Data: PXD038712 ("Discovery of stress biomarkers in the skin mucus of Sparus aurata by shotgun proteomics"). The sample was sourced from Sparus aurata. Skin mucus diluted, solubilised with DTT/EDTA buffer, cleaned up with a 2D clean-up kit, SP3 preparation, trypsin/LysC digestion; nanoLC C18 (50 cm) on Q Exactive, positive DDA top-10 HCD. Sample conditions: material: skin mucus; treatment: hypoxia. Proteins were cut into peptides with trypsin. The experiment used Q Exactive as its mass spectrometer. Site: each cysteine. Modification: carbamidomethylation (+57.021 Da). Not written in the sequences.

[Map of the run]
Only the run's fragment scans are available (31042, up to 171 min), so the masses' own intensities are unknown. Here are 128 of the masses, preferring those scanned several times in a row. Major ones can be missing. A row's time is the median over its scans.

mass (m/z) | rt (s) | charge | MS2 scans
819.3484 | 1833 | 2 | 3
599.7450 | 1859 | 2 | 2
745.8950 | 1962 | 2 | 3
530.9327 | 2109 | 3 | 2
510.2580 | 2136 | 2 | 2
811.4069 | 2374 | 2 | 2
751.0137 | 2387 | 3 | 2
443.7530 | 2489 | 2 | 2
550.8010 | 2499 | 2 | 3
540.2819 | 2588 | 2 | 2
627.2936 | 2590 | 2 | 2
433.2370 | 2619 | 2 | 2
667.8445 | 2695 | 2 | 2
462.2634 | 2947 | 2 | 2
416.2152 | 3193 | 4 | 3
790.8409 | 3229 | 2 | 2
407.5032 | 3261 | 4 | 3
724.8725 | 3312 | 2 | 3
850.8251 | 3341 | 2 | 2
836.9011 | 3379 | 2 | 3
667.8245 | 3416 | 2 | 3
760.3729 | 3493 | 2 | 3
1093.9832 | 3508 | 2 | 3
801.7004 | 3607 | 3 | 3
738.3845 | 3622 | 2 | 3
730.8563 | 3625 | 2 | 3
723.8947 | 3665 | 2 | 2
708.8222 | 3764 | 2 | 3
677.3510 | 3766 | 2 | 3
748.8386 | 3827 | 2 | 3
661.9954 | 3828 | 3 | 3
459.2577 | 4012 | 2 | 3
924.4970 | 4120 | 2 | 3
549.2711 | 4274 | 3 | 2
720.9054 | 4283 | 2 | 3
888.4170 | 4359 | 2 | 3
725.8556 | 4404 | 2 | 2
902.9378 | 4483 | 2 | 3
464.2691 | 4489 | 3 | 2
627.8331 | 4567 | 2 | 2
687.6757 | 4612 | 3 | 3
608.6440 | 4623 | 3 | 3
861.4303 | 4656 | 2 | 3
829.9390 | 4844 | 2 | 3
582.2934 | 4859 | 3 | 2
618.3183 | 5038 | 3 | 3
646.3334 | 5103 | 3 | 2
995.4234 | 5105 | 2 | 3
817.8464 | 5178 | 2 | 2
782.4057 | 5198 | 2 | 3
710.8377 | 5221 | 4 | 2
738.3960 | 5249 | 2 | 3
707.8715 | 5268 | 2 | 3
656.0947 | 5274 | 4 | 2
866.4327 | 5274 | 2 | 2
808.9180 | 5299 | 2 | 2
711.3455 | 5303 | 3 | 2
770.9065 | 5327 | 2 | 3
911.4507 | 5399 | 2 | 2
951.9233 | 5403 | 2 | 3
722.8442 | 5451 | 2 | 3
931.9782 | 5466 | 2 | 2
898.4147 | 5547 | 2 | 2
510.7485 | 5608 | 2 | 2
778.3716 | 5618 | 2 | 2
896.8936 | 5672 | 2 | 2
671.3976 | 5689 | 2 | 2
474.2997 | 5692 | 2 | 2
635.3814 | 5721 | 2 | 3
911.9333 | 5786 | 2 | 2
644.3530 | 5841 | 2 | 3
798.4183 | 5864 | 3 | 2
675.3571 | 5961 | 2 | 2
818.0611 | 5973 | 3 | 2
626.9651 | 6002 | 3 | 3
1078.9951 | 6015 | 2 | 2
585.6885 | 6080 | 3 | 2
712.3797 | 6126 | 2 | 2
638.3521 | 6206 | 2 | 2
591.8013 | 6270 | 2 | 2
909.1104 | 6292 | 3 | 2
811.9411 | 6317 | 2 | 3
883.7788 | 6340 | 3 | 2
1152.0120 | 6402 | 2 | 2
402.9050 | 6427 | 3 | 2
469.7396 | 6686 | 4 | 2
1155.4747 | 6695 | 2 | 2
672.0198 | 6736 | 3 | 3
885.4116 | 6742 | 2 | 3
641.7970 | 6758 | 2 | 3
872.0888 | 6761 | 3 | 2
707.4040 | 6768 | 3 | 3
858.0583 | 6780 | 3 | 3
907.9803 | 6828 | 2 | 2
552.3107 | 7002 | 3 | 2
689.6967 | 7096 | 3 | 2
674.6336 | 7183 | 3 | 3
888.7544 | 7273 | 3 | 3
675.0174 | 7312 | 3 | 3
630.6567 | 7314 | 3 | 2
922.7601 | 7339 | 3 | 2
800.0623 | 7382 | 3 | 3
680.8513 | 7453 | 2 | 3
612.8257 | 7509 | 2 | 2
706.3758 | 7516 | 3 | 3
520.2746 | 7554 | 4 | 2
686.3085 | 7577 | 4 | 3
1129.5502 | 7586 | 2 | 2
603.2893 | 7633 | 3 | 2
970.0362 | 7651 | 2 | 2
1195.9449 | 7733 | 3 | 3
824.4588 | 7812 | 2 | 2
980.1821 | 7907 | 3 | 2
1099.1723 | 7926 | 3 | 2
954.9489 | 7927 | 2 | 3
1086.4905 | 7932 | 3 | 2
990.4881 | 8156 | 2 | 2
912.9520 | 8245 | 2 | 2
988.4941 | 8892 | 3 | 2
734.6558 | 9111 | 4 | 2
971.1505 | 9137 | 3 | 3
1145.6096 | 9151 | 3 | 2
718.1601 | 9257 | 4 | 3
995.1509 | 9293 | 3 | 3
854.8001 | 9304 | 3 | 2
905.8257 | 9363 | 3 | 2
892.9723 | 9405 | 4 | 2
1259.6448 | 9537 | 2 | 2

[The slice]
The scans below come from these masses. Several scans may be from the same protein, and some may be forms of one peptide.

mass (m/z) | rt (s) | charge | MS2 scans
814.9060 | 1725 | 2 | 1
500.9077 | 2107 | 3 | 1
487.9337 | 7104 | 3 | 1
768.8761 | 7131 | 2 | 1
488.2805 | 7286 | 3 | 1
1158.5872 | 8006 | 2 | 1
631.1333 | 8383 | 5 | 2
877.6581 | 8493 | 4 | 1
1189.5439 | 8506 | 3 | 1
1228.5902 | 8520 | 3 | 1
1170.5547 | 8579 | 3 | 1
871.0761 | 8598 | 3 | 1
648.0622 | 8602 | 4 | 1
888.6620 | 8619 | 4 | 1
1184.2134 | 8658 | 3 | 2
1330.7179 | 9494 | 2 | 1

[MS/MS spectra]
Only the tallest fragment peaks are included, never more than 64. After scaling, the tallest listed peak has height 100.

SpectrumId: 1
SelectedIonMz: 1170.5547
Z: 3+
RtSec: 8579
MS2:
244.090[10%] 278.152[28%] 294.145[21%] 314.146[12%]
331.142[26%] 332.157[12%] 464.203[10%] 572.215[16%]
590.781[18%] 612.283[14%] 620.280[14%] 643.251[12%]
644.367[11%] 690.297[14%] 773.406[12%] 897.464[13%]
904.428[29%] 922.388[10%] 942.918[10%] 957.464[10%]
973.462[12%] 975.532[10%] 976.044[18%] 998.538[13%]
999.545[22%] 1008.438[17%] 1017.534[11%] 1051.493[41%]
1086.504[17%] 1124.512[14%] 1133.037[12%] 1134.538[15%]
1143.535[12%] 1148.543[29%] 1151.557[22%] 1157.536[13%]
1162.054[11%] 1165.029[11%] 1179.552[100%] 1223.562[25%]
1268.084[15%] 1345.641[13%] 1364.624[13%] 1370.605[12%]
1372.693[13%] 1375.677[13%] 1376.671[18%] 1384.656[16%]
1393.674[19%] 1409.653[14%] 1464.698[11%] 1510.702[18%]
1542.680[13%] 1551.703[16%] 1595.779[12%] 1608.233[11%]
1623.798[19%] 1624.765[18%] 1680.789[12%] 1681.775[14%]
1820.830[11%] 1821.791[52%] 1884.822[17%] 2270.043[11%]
Peak annotations:
* 278.152 = y2+ +MK
* 957.464 = y8+
* 1086.504 = y9+ +E
* 1223.562 = y10+ +H
* 612.283 = y10++
* 1393.674 = y12+ +GI
* 1464.698 = y13+ +A
* 1680.789 = y15+ +ES
* 1884.822 = y17+ +GM[Oxidation]
* 942.918 = y17++
* 1165.029 = y21++
* 1681.775 = y29++
* 464.203 = b3+ +FRC
* 1375.677 = y12-H2O+
* 1820.830 = y17-CH4SO+
* 1133.037 = y21-CH4SO++
* 2270.043 = b20-NH3+
* 1268.084 = b22-H2O++
* 1608.233 = b28-NH3++
* 314.146 = int PSF-H2O
* 332.157 = int PSF
* 1376.671 = y12-H2O+ isotope
Likeliest peptide: FRCP[Oxidation]ETVFQPSFIGM[Oxidation]ESAGIHETTYNSIMK, probability 50% or FRCPETVFQP[Oxidation]SFIGM[Oxidation]ESAGIHETTYNSIMK, probability 40%
These differ only in where the modification sits.
Protein: a variant or close relative of Actin, non-muscle 6.2 (LOC115581364, A0A671UDE5)

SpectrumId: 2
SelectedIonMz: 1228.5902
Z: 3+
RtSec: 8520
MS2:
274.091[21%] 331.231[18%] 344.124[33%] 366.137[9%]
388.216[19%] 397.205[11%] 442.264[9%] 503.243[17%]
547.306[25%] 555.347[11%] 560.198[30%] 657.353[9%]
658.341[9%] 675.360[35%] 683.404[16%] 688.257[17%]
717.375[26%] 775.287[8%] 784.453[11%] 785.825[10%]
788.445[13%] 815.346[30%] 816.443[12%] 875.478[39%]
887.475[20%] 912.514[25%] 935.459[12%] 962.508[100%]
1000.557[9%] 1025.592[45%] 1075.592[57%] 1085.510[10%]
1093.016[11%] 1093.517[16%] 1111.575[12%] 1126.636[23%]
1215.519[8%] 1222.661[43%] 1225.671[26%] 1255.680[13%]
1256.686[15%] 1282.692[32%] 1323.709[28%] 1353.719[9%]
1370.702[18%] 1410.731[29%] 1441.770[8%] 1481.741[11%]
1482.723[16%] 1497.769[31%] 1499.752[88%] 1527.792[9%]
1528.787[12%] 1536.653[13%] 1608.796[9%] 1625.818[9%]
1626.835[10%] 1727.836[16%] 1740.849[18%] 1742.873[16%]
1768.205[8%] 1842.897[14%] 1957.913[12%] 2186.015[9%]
Peak annotations:
* 331.231 = y3+ +IAK
* 547.306 = y5+ +SE
* 675.360 = y6+ +Q
* 788.445 = y7+ +I
* 875.478 = y8+ +S
* 962.508 = y9+ +S
* 1075.592 = y10+ +L
* 1222.661 = y11+ +F
* 1323.709 = y12+ +T
* 1410.731 = y13+ +S
* 1497.769 = y14+ +S
* 1625.818 = y15+ +Q
* 1740.849 = y16+ +D
* 1093.016 = y20++
* 442.264 = b4+
* 555.347 = b5+ +L
* 683.404 = b6+ +Q
* 784.453 = b7+ +T
* 912.514 = b8+ +Q
* 1025.592 = b9+ +L
* 1126.636 = b10+ +T
* 1255.680 = b11+ +E
* 1370.702 = b12+ +D
* 1499.752 = b13+ +E
* 1727.836 = b15+ +PM
* 657.353 = y6-H2O+
* 658.341 = y6-NH3+
* 1608.796 = y15-NH3+
* 1481.741 = b13-H2O+
* 1482.723 = b13-NH3+
* 344.124 = int PMD
* 560.198 = int PMDTD
* 688.257 = int PMDTDQ
* 1093.517 = y20++ isotope
* 1256.686 = b11+ isotope
* 1626.835 = y15+ isotope
Likeliest peptide: KIAELQTQLTEDEPMDTDQSSTFLSSIQSEIAK, probability 90%
Protein: Ubiquitin carboxyl-terminal hydrolase (UCHL5, A0A671VQX5)

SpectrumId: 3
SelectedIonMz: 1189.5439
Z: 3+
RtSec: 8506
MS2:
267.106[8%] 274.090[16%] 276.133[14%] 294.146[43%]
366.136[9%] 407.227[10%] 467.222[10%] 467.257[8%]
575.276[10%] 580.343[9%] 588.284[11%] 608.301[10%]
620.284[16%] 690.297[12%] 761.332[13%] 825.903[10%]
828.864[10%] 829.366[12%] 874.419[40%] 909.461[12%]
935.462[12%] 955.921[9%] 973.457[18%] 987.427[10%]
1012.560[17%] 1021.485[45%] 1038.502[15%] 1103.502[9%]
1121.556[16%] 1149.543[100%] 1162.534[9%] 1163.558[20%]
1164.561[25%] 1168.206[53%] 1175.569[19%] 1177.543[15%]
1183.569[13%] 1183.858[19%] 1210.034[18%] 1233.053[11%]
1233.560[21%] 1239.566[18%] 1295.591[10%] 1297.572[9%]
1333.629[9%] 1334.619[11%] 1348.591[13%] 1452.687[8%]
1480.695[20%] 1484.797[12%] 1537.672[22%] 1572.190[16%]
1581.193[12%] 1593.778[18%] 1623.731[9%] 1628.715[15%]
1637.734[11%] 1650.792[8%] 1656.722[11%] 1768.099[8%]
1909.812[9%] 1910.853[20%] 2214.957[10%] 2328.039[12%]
Peak annotations:
* 294.146 = y2+ +M[Oxidation]K
* 407.227 = y3+ +I
* 608.301 = y5+ +NS
* 973.457 = y8+ +TTY
* 1239.566 = y10+ +HE
* 620.284 = y10++
* 1656.722 = y14+
* 828.864 = y14++
* 690.297 = b5+
* 761.332 = b6+ +A
* 874.419 = b7+ +L
* 1021.485 = b8+ +F
* 1149.543 = b9+ +Q
* 575.276 = b9++
* 1333.629 = b11+ +PS
* 1480.695 = b12+ +F
* 1593.778 = b13+ +L
* 1650.792 = b14+ +G
* 825.903 = b14++
* 2214.957 = b19+
* 2328.039 = b20+ +I
* 1233.053 = b21++ +H
* 1297.572 = b22++ +E
* 276.133 = y2-H2O+
* 909.461 = y8-CH4SO+
* 1038.502 = y9-CH4SO+
* 588.284 = y10-CH4SO++
* 1334.619 = y11-H2O+
* 1572.190 = b27-NH3++
* 1628.715 = b28-NH3++
* 1168.206 = p-CH4SO+++
* 1183.858 = p-NH3+++
* 267.106 = int HE
* 829.366 = y14++ isotope
* 1233.560 = b21++ isotope
Likeliest peptide: FRCPEALFQPSFLGMESCGIHETTYNSIM[Oxidation]K, probability 99%
Protein: a variant or close relative of Actin, non-muscle 6.2 (LOC115581364, A0A671UDE5)

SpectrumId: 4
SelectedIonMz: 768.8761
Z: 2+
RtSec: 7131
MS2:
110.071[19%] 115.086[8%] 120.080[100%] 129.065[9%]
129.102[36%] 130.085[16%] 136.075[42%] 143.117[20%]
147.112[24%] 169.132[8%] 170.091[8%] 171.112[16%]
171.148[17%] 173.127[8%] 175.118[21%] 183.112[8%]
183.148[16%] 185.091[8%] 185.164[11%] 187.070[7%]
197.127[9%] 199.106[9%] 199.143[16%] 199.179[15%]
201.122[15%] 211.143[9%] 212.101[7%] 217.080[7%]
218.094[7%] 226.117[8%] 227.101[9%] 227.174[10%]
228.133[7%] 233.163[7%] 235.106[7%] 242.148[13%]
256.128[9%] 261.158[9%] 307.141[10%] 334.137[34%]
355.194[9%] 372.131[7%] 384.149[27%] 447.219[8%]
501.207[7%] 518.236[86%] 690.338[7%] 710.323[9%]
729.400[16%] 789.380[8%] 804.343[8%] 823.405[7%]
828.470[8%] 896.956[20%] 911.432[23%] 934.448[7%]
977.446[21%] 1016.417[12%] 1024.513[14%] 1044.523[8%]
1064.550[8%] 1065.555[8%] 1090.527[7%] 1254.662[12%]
Peak annotations:
* 147.112 = y1+ +K
* 307.141 = y2+ +C
* 518.236 = y4+ +PN
* 789.380 = y7+ +ATV
* 977.446 = y9+ +GM
* 1090.527 = y10+ +L
* 187.070 = b2+ +AD
* 334.137 = b3+ +F
* 447.219 = b4+ +L
* 129.102 = y1-H2O+
* 130.085 = y1-NH3+
* 501.207 = y4-NH3+
* 372.131 = int PNC
* 120.080 = immonium F
Likeliest peptide: ADFLLGMATVPNCK, probability 90%
Protein: Caspase-8 (casp8, A0A671TXT9)

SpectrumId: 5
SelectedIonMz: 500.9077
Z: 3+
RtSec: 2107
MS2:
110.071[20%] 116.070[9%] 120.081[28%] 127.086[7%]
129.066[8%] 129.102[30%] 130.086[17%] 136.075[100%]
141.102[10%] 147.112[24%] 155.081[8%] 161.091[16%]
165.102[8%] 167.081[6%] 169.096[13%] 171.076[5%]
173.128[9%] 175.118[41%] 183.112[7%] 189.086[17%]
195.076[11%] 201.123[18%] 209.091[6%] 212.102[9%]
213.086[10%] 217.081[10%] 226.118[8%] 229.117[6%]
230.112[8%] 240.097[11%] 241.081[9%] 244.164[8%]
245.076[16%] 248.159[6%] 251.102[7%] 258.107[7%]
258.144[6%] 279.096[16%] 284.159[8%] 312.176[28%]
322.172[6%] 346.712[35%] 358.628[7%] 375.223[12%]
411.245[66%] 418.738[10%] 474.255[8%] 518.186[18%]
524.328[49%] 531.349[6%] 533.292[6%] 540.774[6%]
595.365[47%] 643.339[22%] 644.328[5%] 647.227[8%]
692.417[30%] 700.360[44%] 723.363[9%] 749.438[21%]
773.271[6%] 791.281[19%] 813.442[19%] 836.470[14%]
Peak annotations:
* 175.118 = y1+ +R
* 312.176 = y2+ +H
* 411.245 = y3+ +V
* 524.328 = y4+ +I
* 595.365 = y5+ +A
* 692.417 = y6+ +P
* 346.712 = y6++
* 749.438 = y7+ +G
* 375.223 = y7++
* 836.470 = y8+ +S
* 418.738 = y8++
* 540.774 = y10++ +DE
* 258.107 = b2+ +QE
* 474.255 = y9-H2O++
* 240.097 = b2-H2O+
* 241.081 = b2-NH3+
* 518.186 = b4-H2O+
* 647.227 = b5-H2O+
* 791.281 = b7-H2O+
* 230.112 = a2+
* 127.086 = int GP-CO
* 141.102 = int PA-CO
* 155.081 = int GP
* 169.096 = int PA
* 189.086 = int ES-CO
* 217.081 = int ES
* 226.118 = int GPA
* 245.076 = int DE
* 251.102 = int YD-CO
* 279.096 = int YD
* 110.071 = immonium H
* 136.075 = immonium Y
Likeliest peptide: QEYDESGPAIVHR, probability 99%
Protein: Actin, non-muscle 6.2 (LOC115581364, A0A671UDE5)

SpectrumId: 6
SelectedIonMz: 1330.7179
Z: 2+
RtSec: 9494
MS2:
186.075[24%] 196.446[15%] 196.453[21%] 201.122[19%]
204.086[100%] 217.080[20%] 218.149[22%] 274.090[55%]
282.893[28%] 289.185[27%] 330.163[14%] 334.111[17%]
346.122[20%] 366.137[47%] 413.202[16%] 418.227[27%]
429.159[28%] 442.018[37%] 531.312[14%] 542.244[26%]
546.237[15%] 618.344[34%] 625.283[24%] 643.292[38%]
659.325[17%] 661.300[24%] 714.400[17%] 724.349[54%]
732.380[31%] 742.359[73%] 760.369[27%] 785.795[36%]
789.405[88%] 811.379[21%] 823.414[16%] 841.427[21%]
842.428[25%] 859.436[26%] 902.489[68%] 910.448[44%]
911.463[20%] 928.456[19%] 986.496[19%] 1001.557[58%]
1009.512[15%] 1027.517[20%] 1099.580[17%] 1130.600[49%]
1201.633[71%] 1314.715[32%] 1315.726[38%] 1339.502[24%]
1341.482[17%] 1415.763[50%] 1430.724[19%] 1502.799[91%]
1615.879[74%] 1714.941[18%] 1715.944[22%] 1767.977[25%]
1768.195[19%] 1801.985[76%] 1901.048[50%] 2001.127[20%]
Peak annotations:
* 218.149 = y2+ +AK
* 289.185 = y3+ +A
* 418.227 = y4+ +E
* 531.312 = y5+ +L
* 618.344 = y6+ +S
* 732.380 = y7+ +N
* 789.405 = y8+ +G
* 902.489 = y9+ +L
* 1001.557 = y10+ +V
* 1130.600 = y11+ +E
* 1201.633 = y12+ +A
* 1314.715 = y13+ +L
* 1415.763 = y14+ +T
* 1502.799 = y15+ +S
* 1615.879 = y16+ +L
* 1714.941 = y17+ +V
* 1801.985 = y18+ +S
* 1901.048 = y19+ +V
* 661.300 = b6+
* 760.369 = b7+ +V
* 859.436 = b8+ +V
* 201.122 = y2-NH3+
* 413.202 = b4-H2O+
* 542.244 = b5-H2O+
* 643.292 = b6-H2O+
* 742.359 = b7-H2O+
* 841.427 = b8-H2O+
* 928.456 = b9-H2O+
* 1027.517 = b10-H2O+
* 217.080 = int SE
* 330.163 = int LSE
* 346.122 = int SEE
* 1315.726 = y13+ isotope
* 1715.944 = y17+ isotope
Likeliest peptide: TLSEETVVSVLSTLAEVLGNSLEAAK, probability 99%
Protein: Catenin delta 1 (CTNND1, A0A671UYA2)

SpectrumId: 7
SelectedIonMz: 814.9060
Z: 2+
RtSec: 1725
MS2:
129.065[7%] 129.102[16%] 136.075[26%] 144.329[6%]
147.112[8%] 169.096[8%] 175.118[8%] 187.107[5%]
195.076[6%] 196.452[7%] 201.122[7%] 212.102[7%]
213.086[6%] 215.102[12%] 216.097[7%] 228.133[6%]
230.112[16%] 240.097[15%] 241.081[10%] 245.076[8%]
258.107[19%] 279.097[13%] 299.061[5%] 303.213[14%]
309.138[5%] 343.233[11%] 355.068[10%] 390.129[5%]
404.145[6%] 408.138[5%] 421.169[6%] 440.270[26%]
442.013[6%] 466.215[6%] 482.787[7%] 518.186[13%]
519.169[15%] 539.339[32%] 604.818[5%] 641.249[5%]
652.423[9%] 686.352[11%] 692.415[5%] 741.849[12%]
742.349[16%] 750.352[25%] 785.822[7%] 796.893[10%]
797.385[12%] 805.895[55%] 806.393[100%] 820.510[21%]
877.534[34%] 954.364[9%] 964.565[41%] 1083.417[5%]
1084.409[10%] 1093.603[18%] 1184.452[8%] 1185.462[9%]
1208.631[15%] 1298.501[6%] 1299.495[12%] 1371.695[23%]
Compared with scan 5, this peptide measures about 128.10 Da heavier. Shared peaks include scan 5's b2+. Shifted by that mass: scan 5's y1+ to 303.213 (y2+ here), y2+ to 440.270 (y3+ here), y3+ to 539.339 (y4+ here), y4+ to 652.423 (y5+ here), y6+ to 820.510 (y7+ here).
Peak annotations:
* 147.112 = y1+ +K
* 303.213 = y2+ +R
* 440.270 = y3+ +H
* 539.339 = y4+ +V
* 652.423 = y5+ +I
* 820.510 = y7+ +PA
* 877.534 = y8+ +G
* 964.565 = y9+ +S
* 482.787 = y9++
* 1093.603 = y10+ +E
* 1208.631 = y11+ +D
* 604.818 = y11++
* 1371.695 = y12+ +Y
* 686.352 = y12++
* 258.107 = b2+ +QE
* 421.169 = b3+ +Y
* 741.849 = b13++
* 129.102 = y1-H2O+
* 240.097 = b2-H2O+
* 241.081 = b2-NH3+
* 404.145 = b3-NH3+
* 518.186 = b4-H2O+
* 519.169 = b4-NH3+
* 230.112 = a2+
* 805.895 = p-H2O++
* 806.393 = p-NH3++
* 169.096 = int PA
* 245.076 = int DE
* 279.097 = int YD
* 390.129 = int EYD-H2O
* 408.138 = int EYD
* 136.075 = immonium Y
* 742.349 = b13++ isotope
Likeliest peptide: QEYDESGPAIVHRK, probability 99%
Protein: Actin, non-muscle 6.2 (LOC115581364, A0A671UDE5)

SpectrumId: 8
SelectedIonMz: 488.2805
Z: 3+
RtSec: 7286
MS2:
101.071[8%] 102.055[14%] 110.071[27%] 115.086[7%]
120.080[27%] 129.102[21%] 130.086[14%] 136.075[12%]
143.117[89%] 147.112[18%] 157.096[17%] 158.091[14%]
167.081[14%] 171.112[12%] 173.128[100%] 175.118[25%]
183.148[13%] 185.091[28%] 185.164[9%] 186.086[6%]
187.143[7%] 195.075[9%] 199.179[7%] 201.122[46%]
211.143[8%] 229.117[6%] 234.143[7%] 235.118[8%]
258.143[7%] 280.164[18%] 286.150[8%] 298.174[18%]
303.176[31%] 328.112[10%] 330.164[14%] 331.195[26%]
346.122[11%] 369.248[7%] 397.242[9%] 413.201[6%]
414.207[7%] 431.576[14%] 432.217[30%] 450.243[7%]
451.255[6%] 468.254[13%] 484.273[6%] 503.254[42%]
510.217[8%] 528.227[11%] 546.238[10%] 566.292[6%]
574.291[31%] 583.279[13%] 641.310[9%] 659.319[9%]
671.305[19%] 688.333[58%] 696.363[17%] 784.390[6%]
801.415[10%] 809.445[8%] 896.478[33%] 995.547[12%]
Peak annotations:
* 147.112 = y1+ +K
* 234.143 = y2+ +S
* 331.195 = y3+ +P
* 468.254 = y4+ +H
* 583.279 = y5+ +D
* 696.363 = y6+ +L
* 809.445 = y7+ +L
* 896.478 = y8+ +S
* 995.547 = y9+ +V
* 431.576 = y12+++ +PSL
* 171.112 = b2+ +GI
* 129.102 = y1-H2O+
* 130.086 = y1-NH3+
* 157.096 = y3-H2O++
* 450.243 = y4-H2O+
* 143.117 = a2+
* 280.164 = int IPS-H2O
* 298.174 = int IPS
* 397.242 = int PSLV
* 484.273 = int PSLVS
* 110.071 = immonium H
Likeliest peptide: GIPSLVSLLDHPSK, probability 99%
Protein: Catenin delta 1 (CTNND1, A0A671UYA2)
Probable second peptide in the scan: SLETDLLNAAEQR [z=3] - y1+ 175.118, b2+ 201.122, y2+ 303.176, b3+ 330.164, y3+ 432.217, y4+ 503.254, b5+ 546.238, y5+ 574.291, b6+ 659.319, y6+ 688.333, y7+ 801.415

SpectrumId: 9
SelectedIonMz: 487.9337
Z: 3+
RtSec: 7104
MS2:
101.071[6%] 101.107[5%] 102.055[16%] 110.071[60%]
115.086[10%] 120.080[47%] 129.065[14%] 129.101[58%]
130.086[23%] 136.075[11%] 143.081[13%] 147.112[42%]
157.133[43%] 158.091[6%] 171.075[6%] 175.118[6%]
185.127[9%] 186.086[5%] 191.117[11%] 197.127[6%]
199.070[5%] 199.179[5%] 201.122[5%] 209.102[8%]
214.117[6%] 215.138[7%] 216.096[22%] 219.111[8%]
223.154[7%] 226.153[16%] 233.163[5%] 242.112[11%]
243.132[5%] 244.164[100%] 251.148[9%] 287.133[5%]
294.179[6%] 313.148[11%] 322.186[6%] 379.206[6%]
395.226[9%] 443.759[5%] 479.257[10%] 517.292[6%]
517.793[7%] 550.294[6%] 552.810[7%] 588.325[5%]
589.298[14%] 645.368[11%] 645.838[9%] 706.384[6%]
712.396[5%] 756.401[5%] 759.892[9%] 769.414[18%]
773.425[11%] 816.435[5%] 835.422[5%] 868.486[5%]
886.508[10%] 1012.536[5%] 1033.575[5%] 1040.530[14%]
Peak annotations:
* 147.112 = y1+ +K
* 294.179 = y2+ +F
* 395.226 = y3+ +T
* 645.368 = y5+ +HL
* 773.425 = y6+ +Q
* 886.508 = y7+ +L
* 443.759 = y7++
* 1033.575 = y8+ +F
* 517.292 = y8++
* 552.810 = y9++ +A
* 588.325 = y10++ +A
* 216.096 = b2+ +TN
* 287.133 = b3+ +A
* 129.101 = y1-H2O+
* 130.086 = y1-NH3+
* 756.401 = y6-NH3+
* 199.070 = b2-NH3+
* 214.117 = int AAA
* 379.206 = int LQH
* 101.071 = immonium Q
* 101.107 = immonium K
* 110.071 = immonium H
* 120.080 = immonium F
* 517.793 = y8++ isotope
Likeliest peptide: TNAAAFLQHLTFK, probability 99%
Protein: Catenin delta 1 (CTNND1, A0A671UYA2)

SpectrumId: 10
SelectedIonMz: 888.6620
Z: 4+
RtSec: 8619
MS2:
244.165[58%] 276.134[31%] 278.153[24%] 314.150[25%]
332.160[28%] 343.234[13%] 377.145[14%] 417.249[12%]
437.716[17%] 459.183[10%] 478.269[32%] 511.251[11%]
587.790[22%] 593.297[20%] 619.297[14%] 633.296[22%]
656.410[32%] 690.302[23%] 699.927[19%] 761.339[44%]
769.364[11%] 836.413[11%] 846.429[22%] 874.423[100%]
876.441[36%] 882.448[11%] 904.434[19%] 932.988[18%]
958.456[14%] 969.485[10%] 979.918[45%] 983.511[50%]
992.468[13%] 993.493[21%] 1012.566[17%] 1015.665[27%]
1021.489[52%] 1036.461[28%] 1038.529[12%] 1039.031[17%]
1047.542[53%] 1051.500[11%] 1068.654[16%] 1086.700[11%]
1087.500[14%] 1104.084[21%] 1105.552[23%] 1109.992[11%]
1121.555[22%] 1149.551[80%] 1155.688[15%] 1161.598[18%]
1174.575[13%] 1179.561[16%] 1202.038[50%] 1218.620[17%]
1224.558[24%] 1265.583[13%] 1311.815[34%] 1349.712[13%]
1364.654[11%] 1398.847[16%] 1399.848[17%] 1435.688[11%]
Relative to scan 3, the neutral mass is about 14.99 Da lighter. Recurring here: that scan's b5+, b6+, b7+, b8+ and b9+. Moved by the same mass: scan 3's y5+ to 593.297, y8+ to 958.456, y10+ to 1224.558.
Peak annotations:
* 278.153 = y2+ +MK
* 478.269 = y4+ +SI
* 593.297 = y5+ +N[Deamidated]
* 958.456 = y8+ +TTY
* 1087.500 = y9+ +E
* 1224.558 = y10+ +H
* 979.918 = y17++
* 1036.461 = y18++ +L
* 1109.992 = y19++ +F
* 1202.038 = y21++ +PS
* 690.302 = b5+
* 761.339 = b6+ +A
* 874.423 = b7+ +L
* 437.716 = b7++
* 1021.489 = b8+ +F
* 511.251 = b8++
* 1149.551 = b9+ +Q
* 846.429 = a7+
* 993.493 = a8+
* 1121.555 = a9+
* 314.150 = int PSF-H2O
* 332.160 = int PSF
Likeliest peptide: FRCPEALFQPSFLGMESCGIHETTYN[Deamidated]SIMK, probability 90%
Protein: a variant or close relative of Actin, non-muscle 6.2 (LOC115581364, A0A671UDE5)

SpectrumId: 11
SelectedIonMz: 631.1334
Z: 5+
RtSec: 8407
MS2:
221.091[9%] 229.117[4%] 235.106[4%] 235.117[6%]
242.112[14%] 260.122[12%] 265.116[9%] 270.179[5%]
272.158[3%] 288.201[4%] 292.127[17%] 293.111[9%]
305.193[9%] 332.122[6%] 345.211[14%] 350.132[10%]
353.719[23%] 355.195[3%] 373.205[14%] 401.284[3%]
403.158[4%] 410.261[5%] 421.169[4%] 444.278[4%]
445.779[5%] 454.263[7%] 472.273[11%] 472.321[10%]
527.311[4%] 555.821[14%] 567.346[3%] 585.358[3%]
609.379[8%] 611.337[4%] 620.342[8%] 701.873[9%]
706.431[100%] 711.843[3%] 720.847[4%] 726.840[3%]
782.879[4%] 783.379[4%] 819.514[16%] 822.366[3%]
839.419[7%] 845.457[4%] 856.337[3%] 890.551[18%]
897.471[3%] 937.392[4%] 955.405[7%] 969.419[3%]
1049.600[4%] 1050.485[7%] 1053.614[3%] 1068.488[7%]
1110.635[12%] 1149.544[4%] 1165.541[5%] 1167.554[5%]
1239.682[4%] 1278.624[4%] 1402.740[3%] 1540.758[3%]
Peak annotations:
* 288.201 = y2+ +LR
* 401.284 = y3+ +I
* 472.321 = y4+ +A
* 609.379 = y5+ +H
* 305.193 = y5++
* 706.431 = y6+ +P
* 353.719 = y6++
* 819.514 = y7+ +L
* 410.261 = y7++
* 890.551 = y8+ +A
* 445.779 = y8++
* 1053.614 = y9+ +Y
* 527.311 = y9++
* 1110.635 = y10+ +G
* 555.821 = y10++
* 1239.682 = y11+ +E
* 620.342 = y11++
* 1402.740 = y12+ +Y
* 701.873 = y12++
* 260.122 = b3+ +TTG
* 373.205 = b4+ +I
* 472.273 = b5+ +V
* 585.358 = b6+ +L
* 720.847 = b15++
* 611.337 = y11-H2O++
* 242.112 = b3-H2O+
* 355.195 = b4-H2O+
* 454.263 = b5-H2O+
* 567.346 = b6-H2O+
* 711.843 = b15-H2O++
* 345.211 = a4+
* 444.278 = a5+
* 221.091 = int GY
* 229.117 = int LD
* 235.106 = int YA
* 235.117 = int PH
* 265.116 = int YE-CO
* 270.179 = int GIV
* 272.158 = int TGI
* 292.127 = int GYA
* 293.111 = int YE
* 332.122 = int YEG-H2O
* 350.132 = int YEG
* 421.169 = int EGYA
Likeliest peptide: TTGIVLDSGDGVSHTVPIYEGYALPHAILR, probability 99%
Protein: Actin, non-muscle 6.2 (LOC115581364, A0A671UDE5)

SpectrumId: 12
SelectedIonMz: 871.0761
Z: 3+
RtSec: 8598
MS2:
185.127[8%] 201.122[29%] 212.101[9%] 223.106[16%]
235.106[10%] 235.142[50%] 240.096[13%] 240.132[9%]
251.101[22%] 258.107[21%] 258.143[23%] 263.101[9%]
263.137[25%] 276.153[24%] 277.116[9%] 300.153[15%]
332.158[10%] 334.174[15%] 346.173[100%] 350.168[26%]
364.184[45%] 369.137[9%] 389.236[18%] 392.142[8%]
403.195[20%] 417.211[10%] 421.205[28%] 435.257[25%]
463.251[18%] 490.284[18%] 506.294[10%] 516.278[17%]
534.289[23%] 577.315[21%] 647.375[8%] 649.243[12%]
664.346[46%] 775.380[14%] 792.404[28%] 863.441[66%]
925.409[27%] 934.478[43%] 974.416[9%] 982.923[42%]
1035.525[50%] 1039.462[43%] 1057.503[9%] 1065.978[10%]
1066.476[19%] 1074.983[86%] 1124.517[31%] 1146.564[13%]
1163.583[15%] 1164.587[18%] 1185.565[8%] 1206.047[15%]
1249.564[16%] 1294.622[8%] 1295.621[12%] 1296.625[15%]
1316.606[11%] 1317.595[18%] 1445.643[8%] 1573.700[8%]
Peak annotations:
* 276.153 = y2+ +EK
* 389.236 = y3+ +L
* 490.284 = y4+ +T
* 577.315 = y5+ +S
* 664.346 = y6+ +S
* 792.404 = y7+ +Q
* 863.441 = y8+ +A
* 934.478 = y9+ +A
* 1035.525 = y10+ +T
* 1163.583 = y11+ +Q
* 1294.622 = y12+ +M
* 1445.643 = y13+ +E[Cation:Na]
* 1573.700 = y14+ +Q
* 925.409 = y16++ +FE
* 982.923 = y17++ +D
* 1039.462 = y18++ +L
* 1074.983 = y19++ +A
* 1124.517 = y20++ +V
* 1206.047 = y21++ +Y
* 1249.564 = y22++ +S
* 201.122 = b2+ +LS
* 364.184 = b3+ +Y
* 463.251 = b4+ +V
* 534.289 = b5+ +A
* 647.375 = b6+ +L
* 1317.595 = b11+
* 258.143 = y2-H2O+
* 775.380 = y7-NH3+
* 1146.564 = y11-NH3+
* 974.416 = y17-NH3++
* 1065.978 = y19-H2O++
* 1066.476 = y19-NH3++
* 346.173 = b3-H2O+
* 516.278 = b5-H2O+
* 435.257 = a4+
* 506.294 = a5+
* 185.127 = int AL
* 223.106 = int SY-CO
* 235.106 = int DF-CO
* 235.142 = int YV-CO
* 240.096 = int EQ-H2O
* 251.101 = int SY
* 258.107 = int EQ
* 263.101 = int DF
* 263.137 = int YV
* 277.116 = int FE
* 300.153 = int ALD
* 332.158 = int SYV-H2O
* 334.174 = int YVA
* 350.168 = int SYV
* 392.142 = int DFE
* 421.205 = int SYVA
* 1164.587 = y11+ isotope
* 1295.621 = y12+ isotope
* 1296.625 = y12+ 2nd isotope
Likeliest peptide: LSYVALDFEQEMQTAAQSSTLEK and a sodium ion in place of a proton (+21.982 Da), position not fixed by the fragments, probability 90%
Protein: Actin, non-muscle 6.2 (LOC115581364, A0A671UDE5)

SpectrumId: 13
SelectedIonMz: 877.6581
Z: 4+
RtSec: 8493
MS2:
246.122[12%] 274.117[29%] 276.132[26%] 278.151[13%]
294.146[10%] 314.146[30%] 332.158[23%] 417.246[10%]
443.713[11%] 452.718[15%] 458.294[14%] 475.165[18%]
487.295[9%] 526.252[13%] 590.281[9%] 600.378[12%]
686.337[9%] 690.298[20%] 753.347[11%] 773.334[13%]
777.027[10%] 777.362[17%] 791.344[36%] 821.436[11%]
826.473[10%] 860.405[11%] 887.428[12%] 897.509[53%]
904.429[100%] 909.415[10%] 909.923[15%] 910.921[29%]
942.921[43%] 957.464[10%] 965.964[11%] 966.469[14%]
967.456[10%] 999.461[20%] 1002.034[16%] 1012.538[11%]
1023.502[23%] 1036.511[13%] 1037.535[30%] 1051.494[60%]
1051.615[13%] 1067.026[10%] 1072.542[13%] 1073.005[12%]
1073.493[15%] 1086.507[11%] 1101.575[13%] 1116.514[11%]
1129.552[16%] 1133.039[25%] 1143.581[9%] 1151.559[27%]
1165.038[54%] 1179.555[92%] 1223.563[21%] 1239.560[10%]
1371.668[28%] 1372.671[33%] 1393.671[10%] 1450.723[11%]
Peak annotations:
* 278.151 = y2+ +MK
* 957.464 = y8+
* 1086.507 = y9+ +E
* 1223.563 = y10+ +H
* 1393.671 = y12+ +GI
* 942.921 = y17++
* 999.461 = y18++ +I
* 1073.005 = y19++ +F
* 1116.514 = y20++ +S
* 1165.038 = y21++ +P
* 777.027 = y21+++
* 690.298 = b5+
* 791.344 = b6+ +T
* 904.429 = b7+ +L
* 452.718 = b7++
* 1051.494 = b8+ +F
* 526.252 = b8++
* 1179.555 = b9+ +Q
* 590.281 = b9++
* 910.921 = y17-CH4SO++
* 1133.039 = y21-CH4SO++
* 773.334 = b6-H2O+
* 443.713 = b7-H2O++
* 1023.502 = a8+
* 1151.559 = a9+
* 276.132 = int FQ
* 314.146 = int PSF-H2O
* 332.158 = int PSF
* 777.362 = y21+++ isotope
Likeliest peptide: FRCPETLFQPSFIGM[Oxidation]ESAGIHETTYNSIMK, probability 90%
Protein: Actin, non-muscle 6.2 (LOC115581364, A0A671UDE5)

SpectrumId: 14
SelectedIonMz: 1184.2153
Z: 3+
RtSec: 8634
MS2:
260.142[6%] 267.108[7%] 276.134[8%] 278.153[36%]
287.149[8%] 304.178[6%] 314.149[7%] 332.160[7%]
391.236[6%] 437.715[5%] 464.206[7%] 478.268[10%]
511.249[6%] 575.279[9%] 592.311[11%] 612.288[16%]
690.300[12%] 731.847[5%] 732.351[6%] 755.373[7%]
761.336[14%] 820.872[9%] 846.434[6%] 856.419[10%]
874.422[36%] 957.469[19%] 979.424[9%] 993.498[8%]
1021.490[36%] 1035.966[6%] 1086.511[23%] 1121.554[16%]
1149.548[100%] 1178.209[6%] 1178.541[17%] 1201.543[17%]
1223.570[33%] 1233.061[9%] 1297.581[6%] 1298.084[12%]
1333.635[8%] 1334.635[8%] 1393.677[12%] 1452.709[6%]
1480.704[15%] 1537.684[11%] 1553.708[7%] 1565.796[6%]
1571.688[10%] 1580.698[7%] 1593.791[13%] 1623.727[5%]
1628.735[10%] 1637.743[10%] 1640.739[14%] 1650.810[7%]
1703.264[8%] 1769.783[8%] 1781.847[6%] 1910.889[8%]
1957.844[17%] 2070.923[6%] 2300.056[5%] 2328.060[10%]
Relative to scan 10, the neutral mass is about 0.99 Da lighter. Shared peaks include scan 10's b6+, b7+, b7++, b8+, b8++, b9+, y2+ and y4+. Moved by the same mass, divided by the ion's charge: scan 10's y5+ to 592.311, y8+ to 957.469, y9+ to 1086.511, y10+ to 1223.570, y17++ to 979.424.
Peak annotations:
* 278.153 = y2+ +MK
* 391.236 = y3+ +I
* 478.268 = y4+ +S
* 592.311 = y5+ +N
* 755.373 = y6+ +Y
* 856.419 = y7+ +T
* 957.469 = y8+ +T
* 1086.511 = y9+ +E
* 1223.570 = y10+ +H
* 612.288 = y10++
* 1393.677 = y12+ +GI
* 1553.708 = y13+ +C
* 1640.739 = y14+ +S
* 820.872 = y14++
* 1769.783 = y15+ +E
* 1957.844 = y17+ +GM
* 979.424 = y17++
* 2070.923 = y18+ +L
* 1035.966 = y18++
* 1201.543 = y21++ +PSF
* 304.178 = b2+ +FR
* 464.206 = b3+ +C
* 690.300 = b5+ +PE
* 761.336 = b6+ +A
* 874.422 = b7+ +L
* 437.715 = b7++
* 1021.490 = b8+ +F
* 511.249 = b8++
* 1149.548 = b9+ +Q
* 575.279 = b9++
* 1333.635 = b11+ +PS
* 1480.704 = b12+ +F
* 1593.791 = b13+ +L
* 1650.810 = b14+ +G
* 1781.847 = b15+ +M
* 1910.889 = b16+ +E
* 2328.060 = b20+
* 1233.061 = b21++ +H
* 1297.581 = b22++ +E
* 1580.698 = b27++
* 260.142 = y2-H2O+
* 287.149 = b2-NH3+
* 731.847 = b12-H2O++
* 1571.688 = b27-H2O++
* 1628.735 = b28-NH3++
* 993.498 = a8+
* 1121.554 = a9+
* 1452.709 = a12+
* 1565.796 = a13+
* 2300.056 = a20+
* 1178.209 = p-H2O+++
* 1178.541 = p-NH3+++
* 267.108 = int HE
* 276.134 = int FQ
* 314.149 = int PSF-H2O
* 332.160 = int PSF
* 732.351 = b12-H2O++ isotope
* 1298.084 = b22++ isotope
* 1334.635 = b11+ isotope
Likeliest peptide: FRCPEALFQPSFLGMESCGIHETTYNSIMK, probability 99%
Protein: a variant or close relative of Actin, non-muscle 6.2 (LOC115581364, A0A671UDE5)

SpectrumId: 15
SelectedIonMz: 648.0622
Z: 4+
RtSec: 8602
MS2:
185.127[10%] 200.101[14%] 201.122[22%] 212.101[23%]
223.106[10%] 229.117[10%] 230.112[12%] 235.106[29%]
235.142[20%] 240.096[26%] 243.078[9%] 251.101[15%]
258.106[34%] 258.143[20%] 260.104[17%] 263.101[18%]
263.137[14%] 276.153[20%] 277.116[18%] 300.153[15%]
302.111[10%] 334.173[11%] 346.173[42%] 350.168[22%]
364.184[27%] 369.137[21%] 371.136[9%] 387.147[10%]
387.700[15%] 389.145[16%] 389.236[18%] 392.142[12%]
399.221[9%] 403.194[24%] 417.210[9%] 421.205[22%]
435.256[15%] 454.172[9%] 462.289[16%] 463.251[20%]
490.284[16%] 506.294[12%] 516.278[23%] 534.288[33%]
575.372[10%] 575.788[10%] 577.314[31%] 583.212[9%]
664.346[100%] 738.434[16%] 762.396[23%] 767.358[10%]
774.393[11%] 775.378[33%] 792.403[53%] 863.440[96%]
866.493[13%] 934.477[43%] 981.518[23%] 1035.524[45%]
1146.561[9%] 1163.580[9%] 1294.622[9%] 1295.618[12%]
Relative to scan 12, this peptide measures about 21.99 Da lighter. The peaks in common include that scan's y5+, y6+, y7+, y8+, y9+, y10+, y11+ and y12+.
Peak annotations:
* 276.153 = y2+ +EK
* 389.236 = y3+ +L
* 490.284 = y4+ +T
* 577.314 = y5+ +S
* 664.346 = y6+ +S
* 792.403 = y7+ +Q
* 863.440 = y8+ +A
* 934.477 = y9+ +A
* 1035.524 = y10+ +T
* 1163.580 = y11+ +Q
* 1294.622 = y12+ +M
* 201.122 = b2+ +LS
* 364.184 = b3+ +Y
* 463.251 = b4+ +V
* 534.288 = b5+ +A
* 762.396 = b7+ +LD
* 258.143 = y2-H2O+
* 774.393 = y7-H2O+
* 775.378 = y7-NH3+
* 387.700 = y7-H2O++
* 1146.561 = y11-NH3+
* 767.358 = y14-H2O++
* 346.173 = b3-H2O+
* 516.278 = b5-H2O+
* 435.256 = a4+
* 506.294 = a5+
* 185.127 = int AL
* 200.101 = int AQ
* 212.101 = int QT-H2O
* 223.106 = int SY-CO
* 229.117 = int LD
* 230.112 = int QT
* 235.106 = int DF-CO
* 235.142 = int YV-CO
* 240.096 = int EQ-H2O
* 251.101 = int SY
* 258.106 = int EQ
* 260.104 = int MQ
* 263.101 = int DF
* 263.137 = int YV
* 277.116 = int FE
* 300.153 = int ALD
* 334.173 = int YVA
* 350.168 = int SYV
* 369.137 = int EQE-H2O
* 371.136 = int QEM-H2O
* 387.147 = int EQE
* 389.145 = int QEM
* 392.142 = int DFE
* 399.221 = int VALD
* 421.205 = int SYVA
* 1295.618 = y12+ isotope
Likeliest peptide: LSYVALDFEQEMQTAAQSSTLEK, probability 99%
Protein: Actin, non-muscle 6.2 (LOC115581364, A0A671UDE5)

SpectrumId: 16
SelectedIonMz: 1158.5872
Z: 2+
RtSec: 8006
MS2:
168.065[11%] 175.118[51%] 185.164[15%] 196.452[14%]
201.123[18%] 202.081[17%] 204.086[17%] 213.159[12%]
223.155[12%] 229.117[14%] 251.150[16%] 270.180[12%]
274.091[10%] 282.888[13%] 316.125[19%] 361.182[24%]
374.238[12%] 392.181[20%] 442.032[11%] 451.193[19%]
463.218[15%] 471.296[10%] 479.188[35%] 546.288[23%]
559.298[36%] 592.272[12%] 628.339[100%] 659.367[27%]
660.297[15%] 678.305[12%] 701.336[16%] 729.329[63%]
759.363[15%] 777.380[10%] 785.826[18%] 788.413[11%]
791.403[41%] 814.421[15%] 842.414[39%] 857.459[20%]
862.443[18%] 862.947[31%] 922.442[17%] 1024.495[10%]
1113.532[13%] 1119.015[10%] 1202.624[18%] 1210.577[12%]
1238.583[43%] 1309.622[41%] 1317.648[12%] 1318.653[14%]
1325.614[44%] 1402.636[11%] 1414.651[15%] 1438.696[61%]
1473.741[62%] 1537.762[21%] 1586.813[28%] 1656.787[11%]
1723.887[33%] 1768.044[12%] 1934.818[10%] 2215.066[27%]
Peak annotations:
* 175.118 = y1+ +R
* 361.182 = y3+ +AD
* 628.339 = y6+ +PGI
* 791.403 = y7+ +Y
* 922.442 = y8+ +M
* 1238.583 = y12+
* 1325.614 = y13+ +S
* 1438.696 = y14+ +L
* 1537.762 = y15+ +V
* 559.298 = b11-H2O++
* 392.181 = int DLY
* 463.218 = int DLYA
Likeliest peptide: KDLYASTVLSGGTTMYPGIADR, probability 90%
Protein: a variant or close relative of Actin, non-muscle 6.2 (LOC115581364, A0A671UDE5)
Probable second peptide in the scan: SNNYIHIGVDTAELELGDNLK [z=2] - b2+ 202.081, b3+ 316.125, y3+ 374.238, b4+ 479.188, y5+ 546.288, b5+ 592.272, y6+ 659.367, b6+ 729.329, y7+ 788.413, b7+ 842.414, b10+ 1113.532, y11+ 1202.624, y12+ 1317.648, b13+ 1414.651, y14+ 1473.741, y15+ 1586.813, b15+ 1656.787, y16+ 1723.887

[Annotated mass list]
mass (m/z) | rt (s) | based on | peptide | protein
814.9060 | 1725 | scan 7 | QEYDESGPAIVHRK | Actin, non-muscle 6.2 (A0A671UDE5)
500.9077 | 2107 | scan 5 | QEYDESGPAIVHR | Actin, non-muscle 6.2 (A0A671UDE5)
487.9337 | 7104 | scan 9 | TNAAAFLQHLTFK | CTNND1
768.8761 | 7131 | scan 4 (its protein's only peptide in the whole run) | ADFLLGMATVPNCK | casp8 (rests on one peptide)
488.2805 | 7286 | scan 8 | GIPSLVSLLDHPSK | CTNND1
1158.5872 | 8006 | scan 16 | KDLYASTVLSGGTTMYPGIADR | a variant or close relative of Actin, non-muscle 6.2 (A0A671UDE5)
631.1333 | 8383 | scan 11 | TTGIVLDSGDGVSHTVPIYEGYALPHAILR | Actin, non-muscle 6.2 (A0A671UDE5)
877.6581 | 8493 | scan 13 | FRCPETLFQPSFIGM[Oxidation]ESAGIHETTYNSIMK | Actin, non-muscle 6.2 (A0A671UDE5)
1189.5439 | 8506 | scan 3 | FRCPEALFQPSFLGMESCGIHETTYNSIM[Oxidation]K | a variant or close relative of Actin, non-muscle 6.2 (A0A671UDE5)
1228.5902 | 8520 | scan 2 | KIAELQTQLTEDEPMDTDQSSTFLSSIQSEIAK | UCHL5
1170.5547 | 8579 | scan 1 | FRCP[Oxidation]ETVFQPSFIGM[Oxidation]ESAGIHETTYNSIMK (site uncertain) | a variant or close relative of Actin, non-muscle 6.2 (A0A671UDE5)
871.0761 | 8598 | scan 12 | LSYVALDFEQEMQTAAQSSTLEK with a sodium ion in place of a proton (+21.982 Da) (unlocalised) | Actin, non-muscle 6.2 (A0A671UDE5)
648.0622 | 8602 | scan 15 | LSYVALDFEQEMQTAAQSSTLEK | Actin, non-muscle 6.2 (A0A671UDE5)
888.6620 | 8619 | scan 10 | FRCPEALFQPSFLGMESCGIHETTYN[Deamidated]SIMK | a variant or close relative of Actin, non-muscle 6.2 (A0A671UDE5)
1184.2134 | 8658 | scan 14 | FRCPEALFQPSFLGMESCGIHETTYNSIMK | a variant or close relative of Actin, non-muscle 6.2 (A0A671UDE5)
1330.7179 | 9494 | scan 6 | TLSEETVVSVLSTLAEVLGNSLEAAK | CTNND1

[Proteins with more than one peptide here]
- Scans 1, 3, 5, 7, 10, 11, 12, 13, 14, 15 and 16: 8 peptides of Actin, non-muscle 6.2 (LOC115581364, A0A671UDE5) or of its close relatives.
- Scans 6, 8 and 9: 3 peptides of Catenin delta 1 (CTNND1, A0A671UYA2). These scans cover residues 362-374, 387-400 and 750-775 of its 936 residues.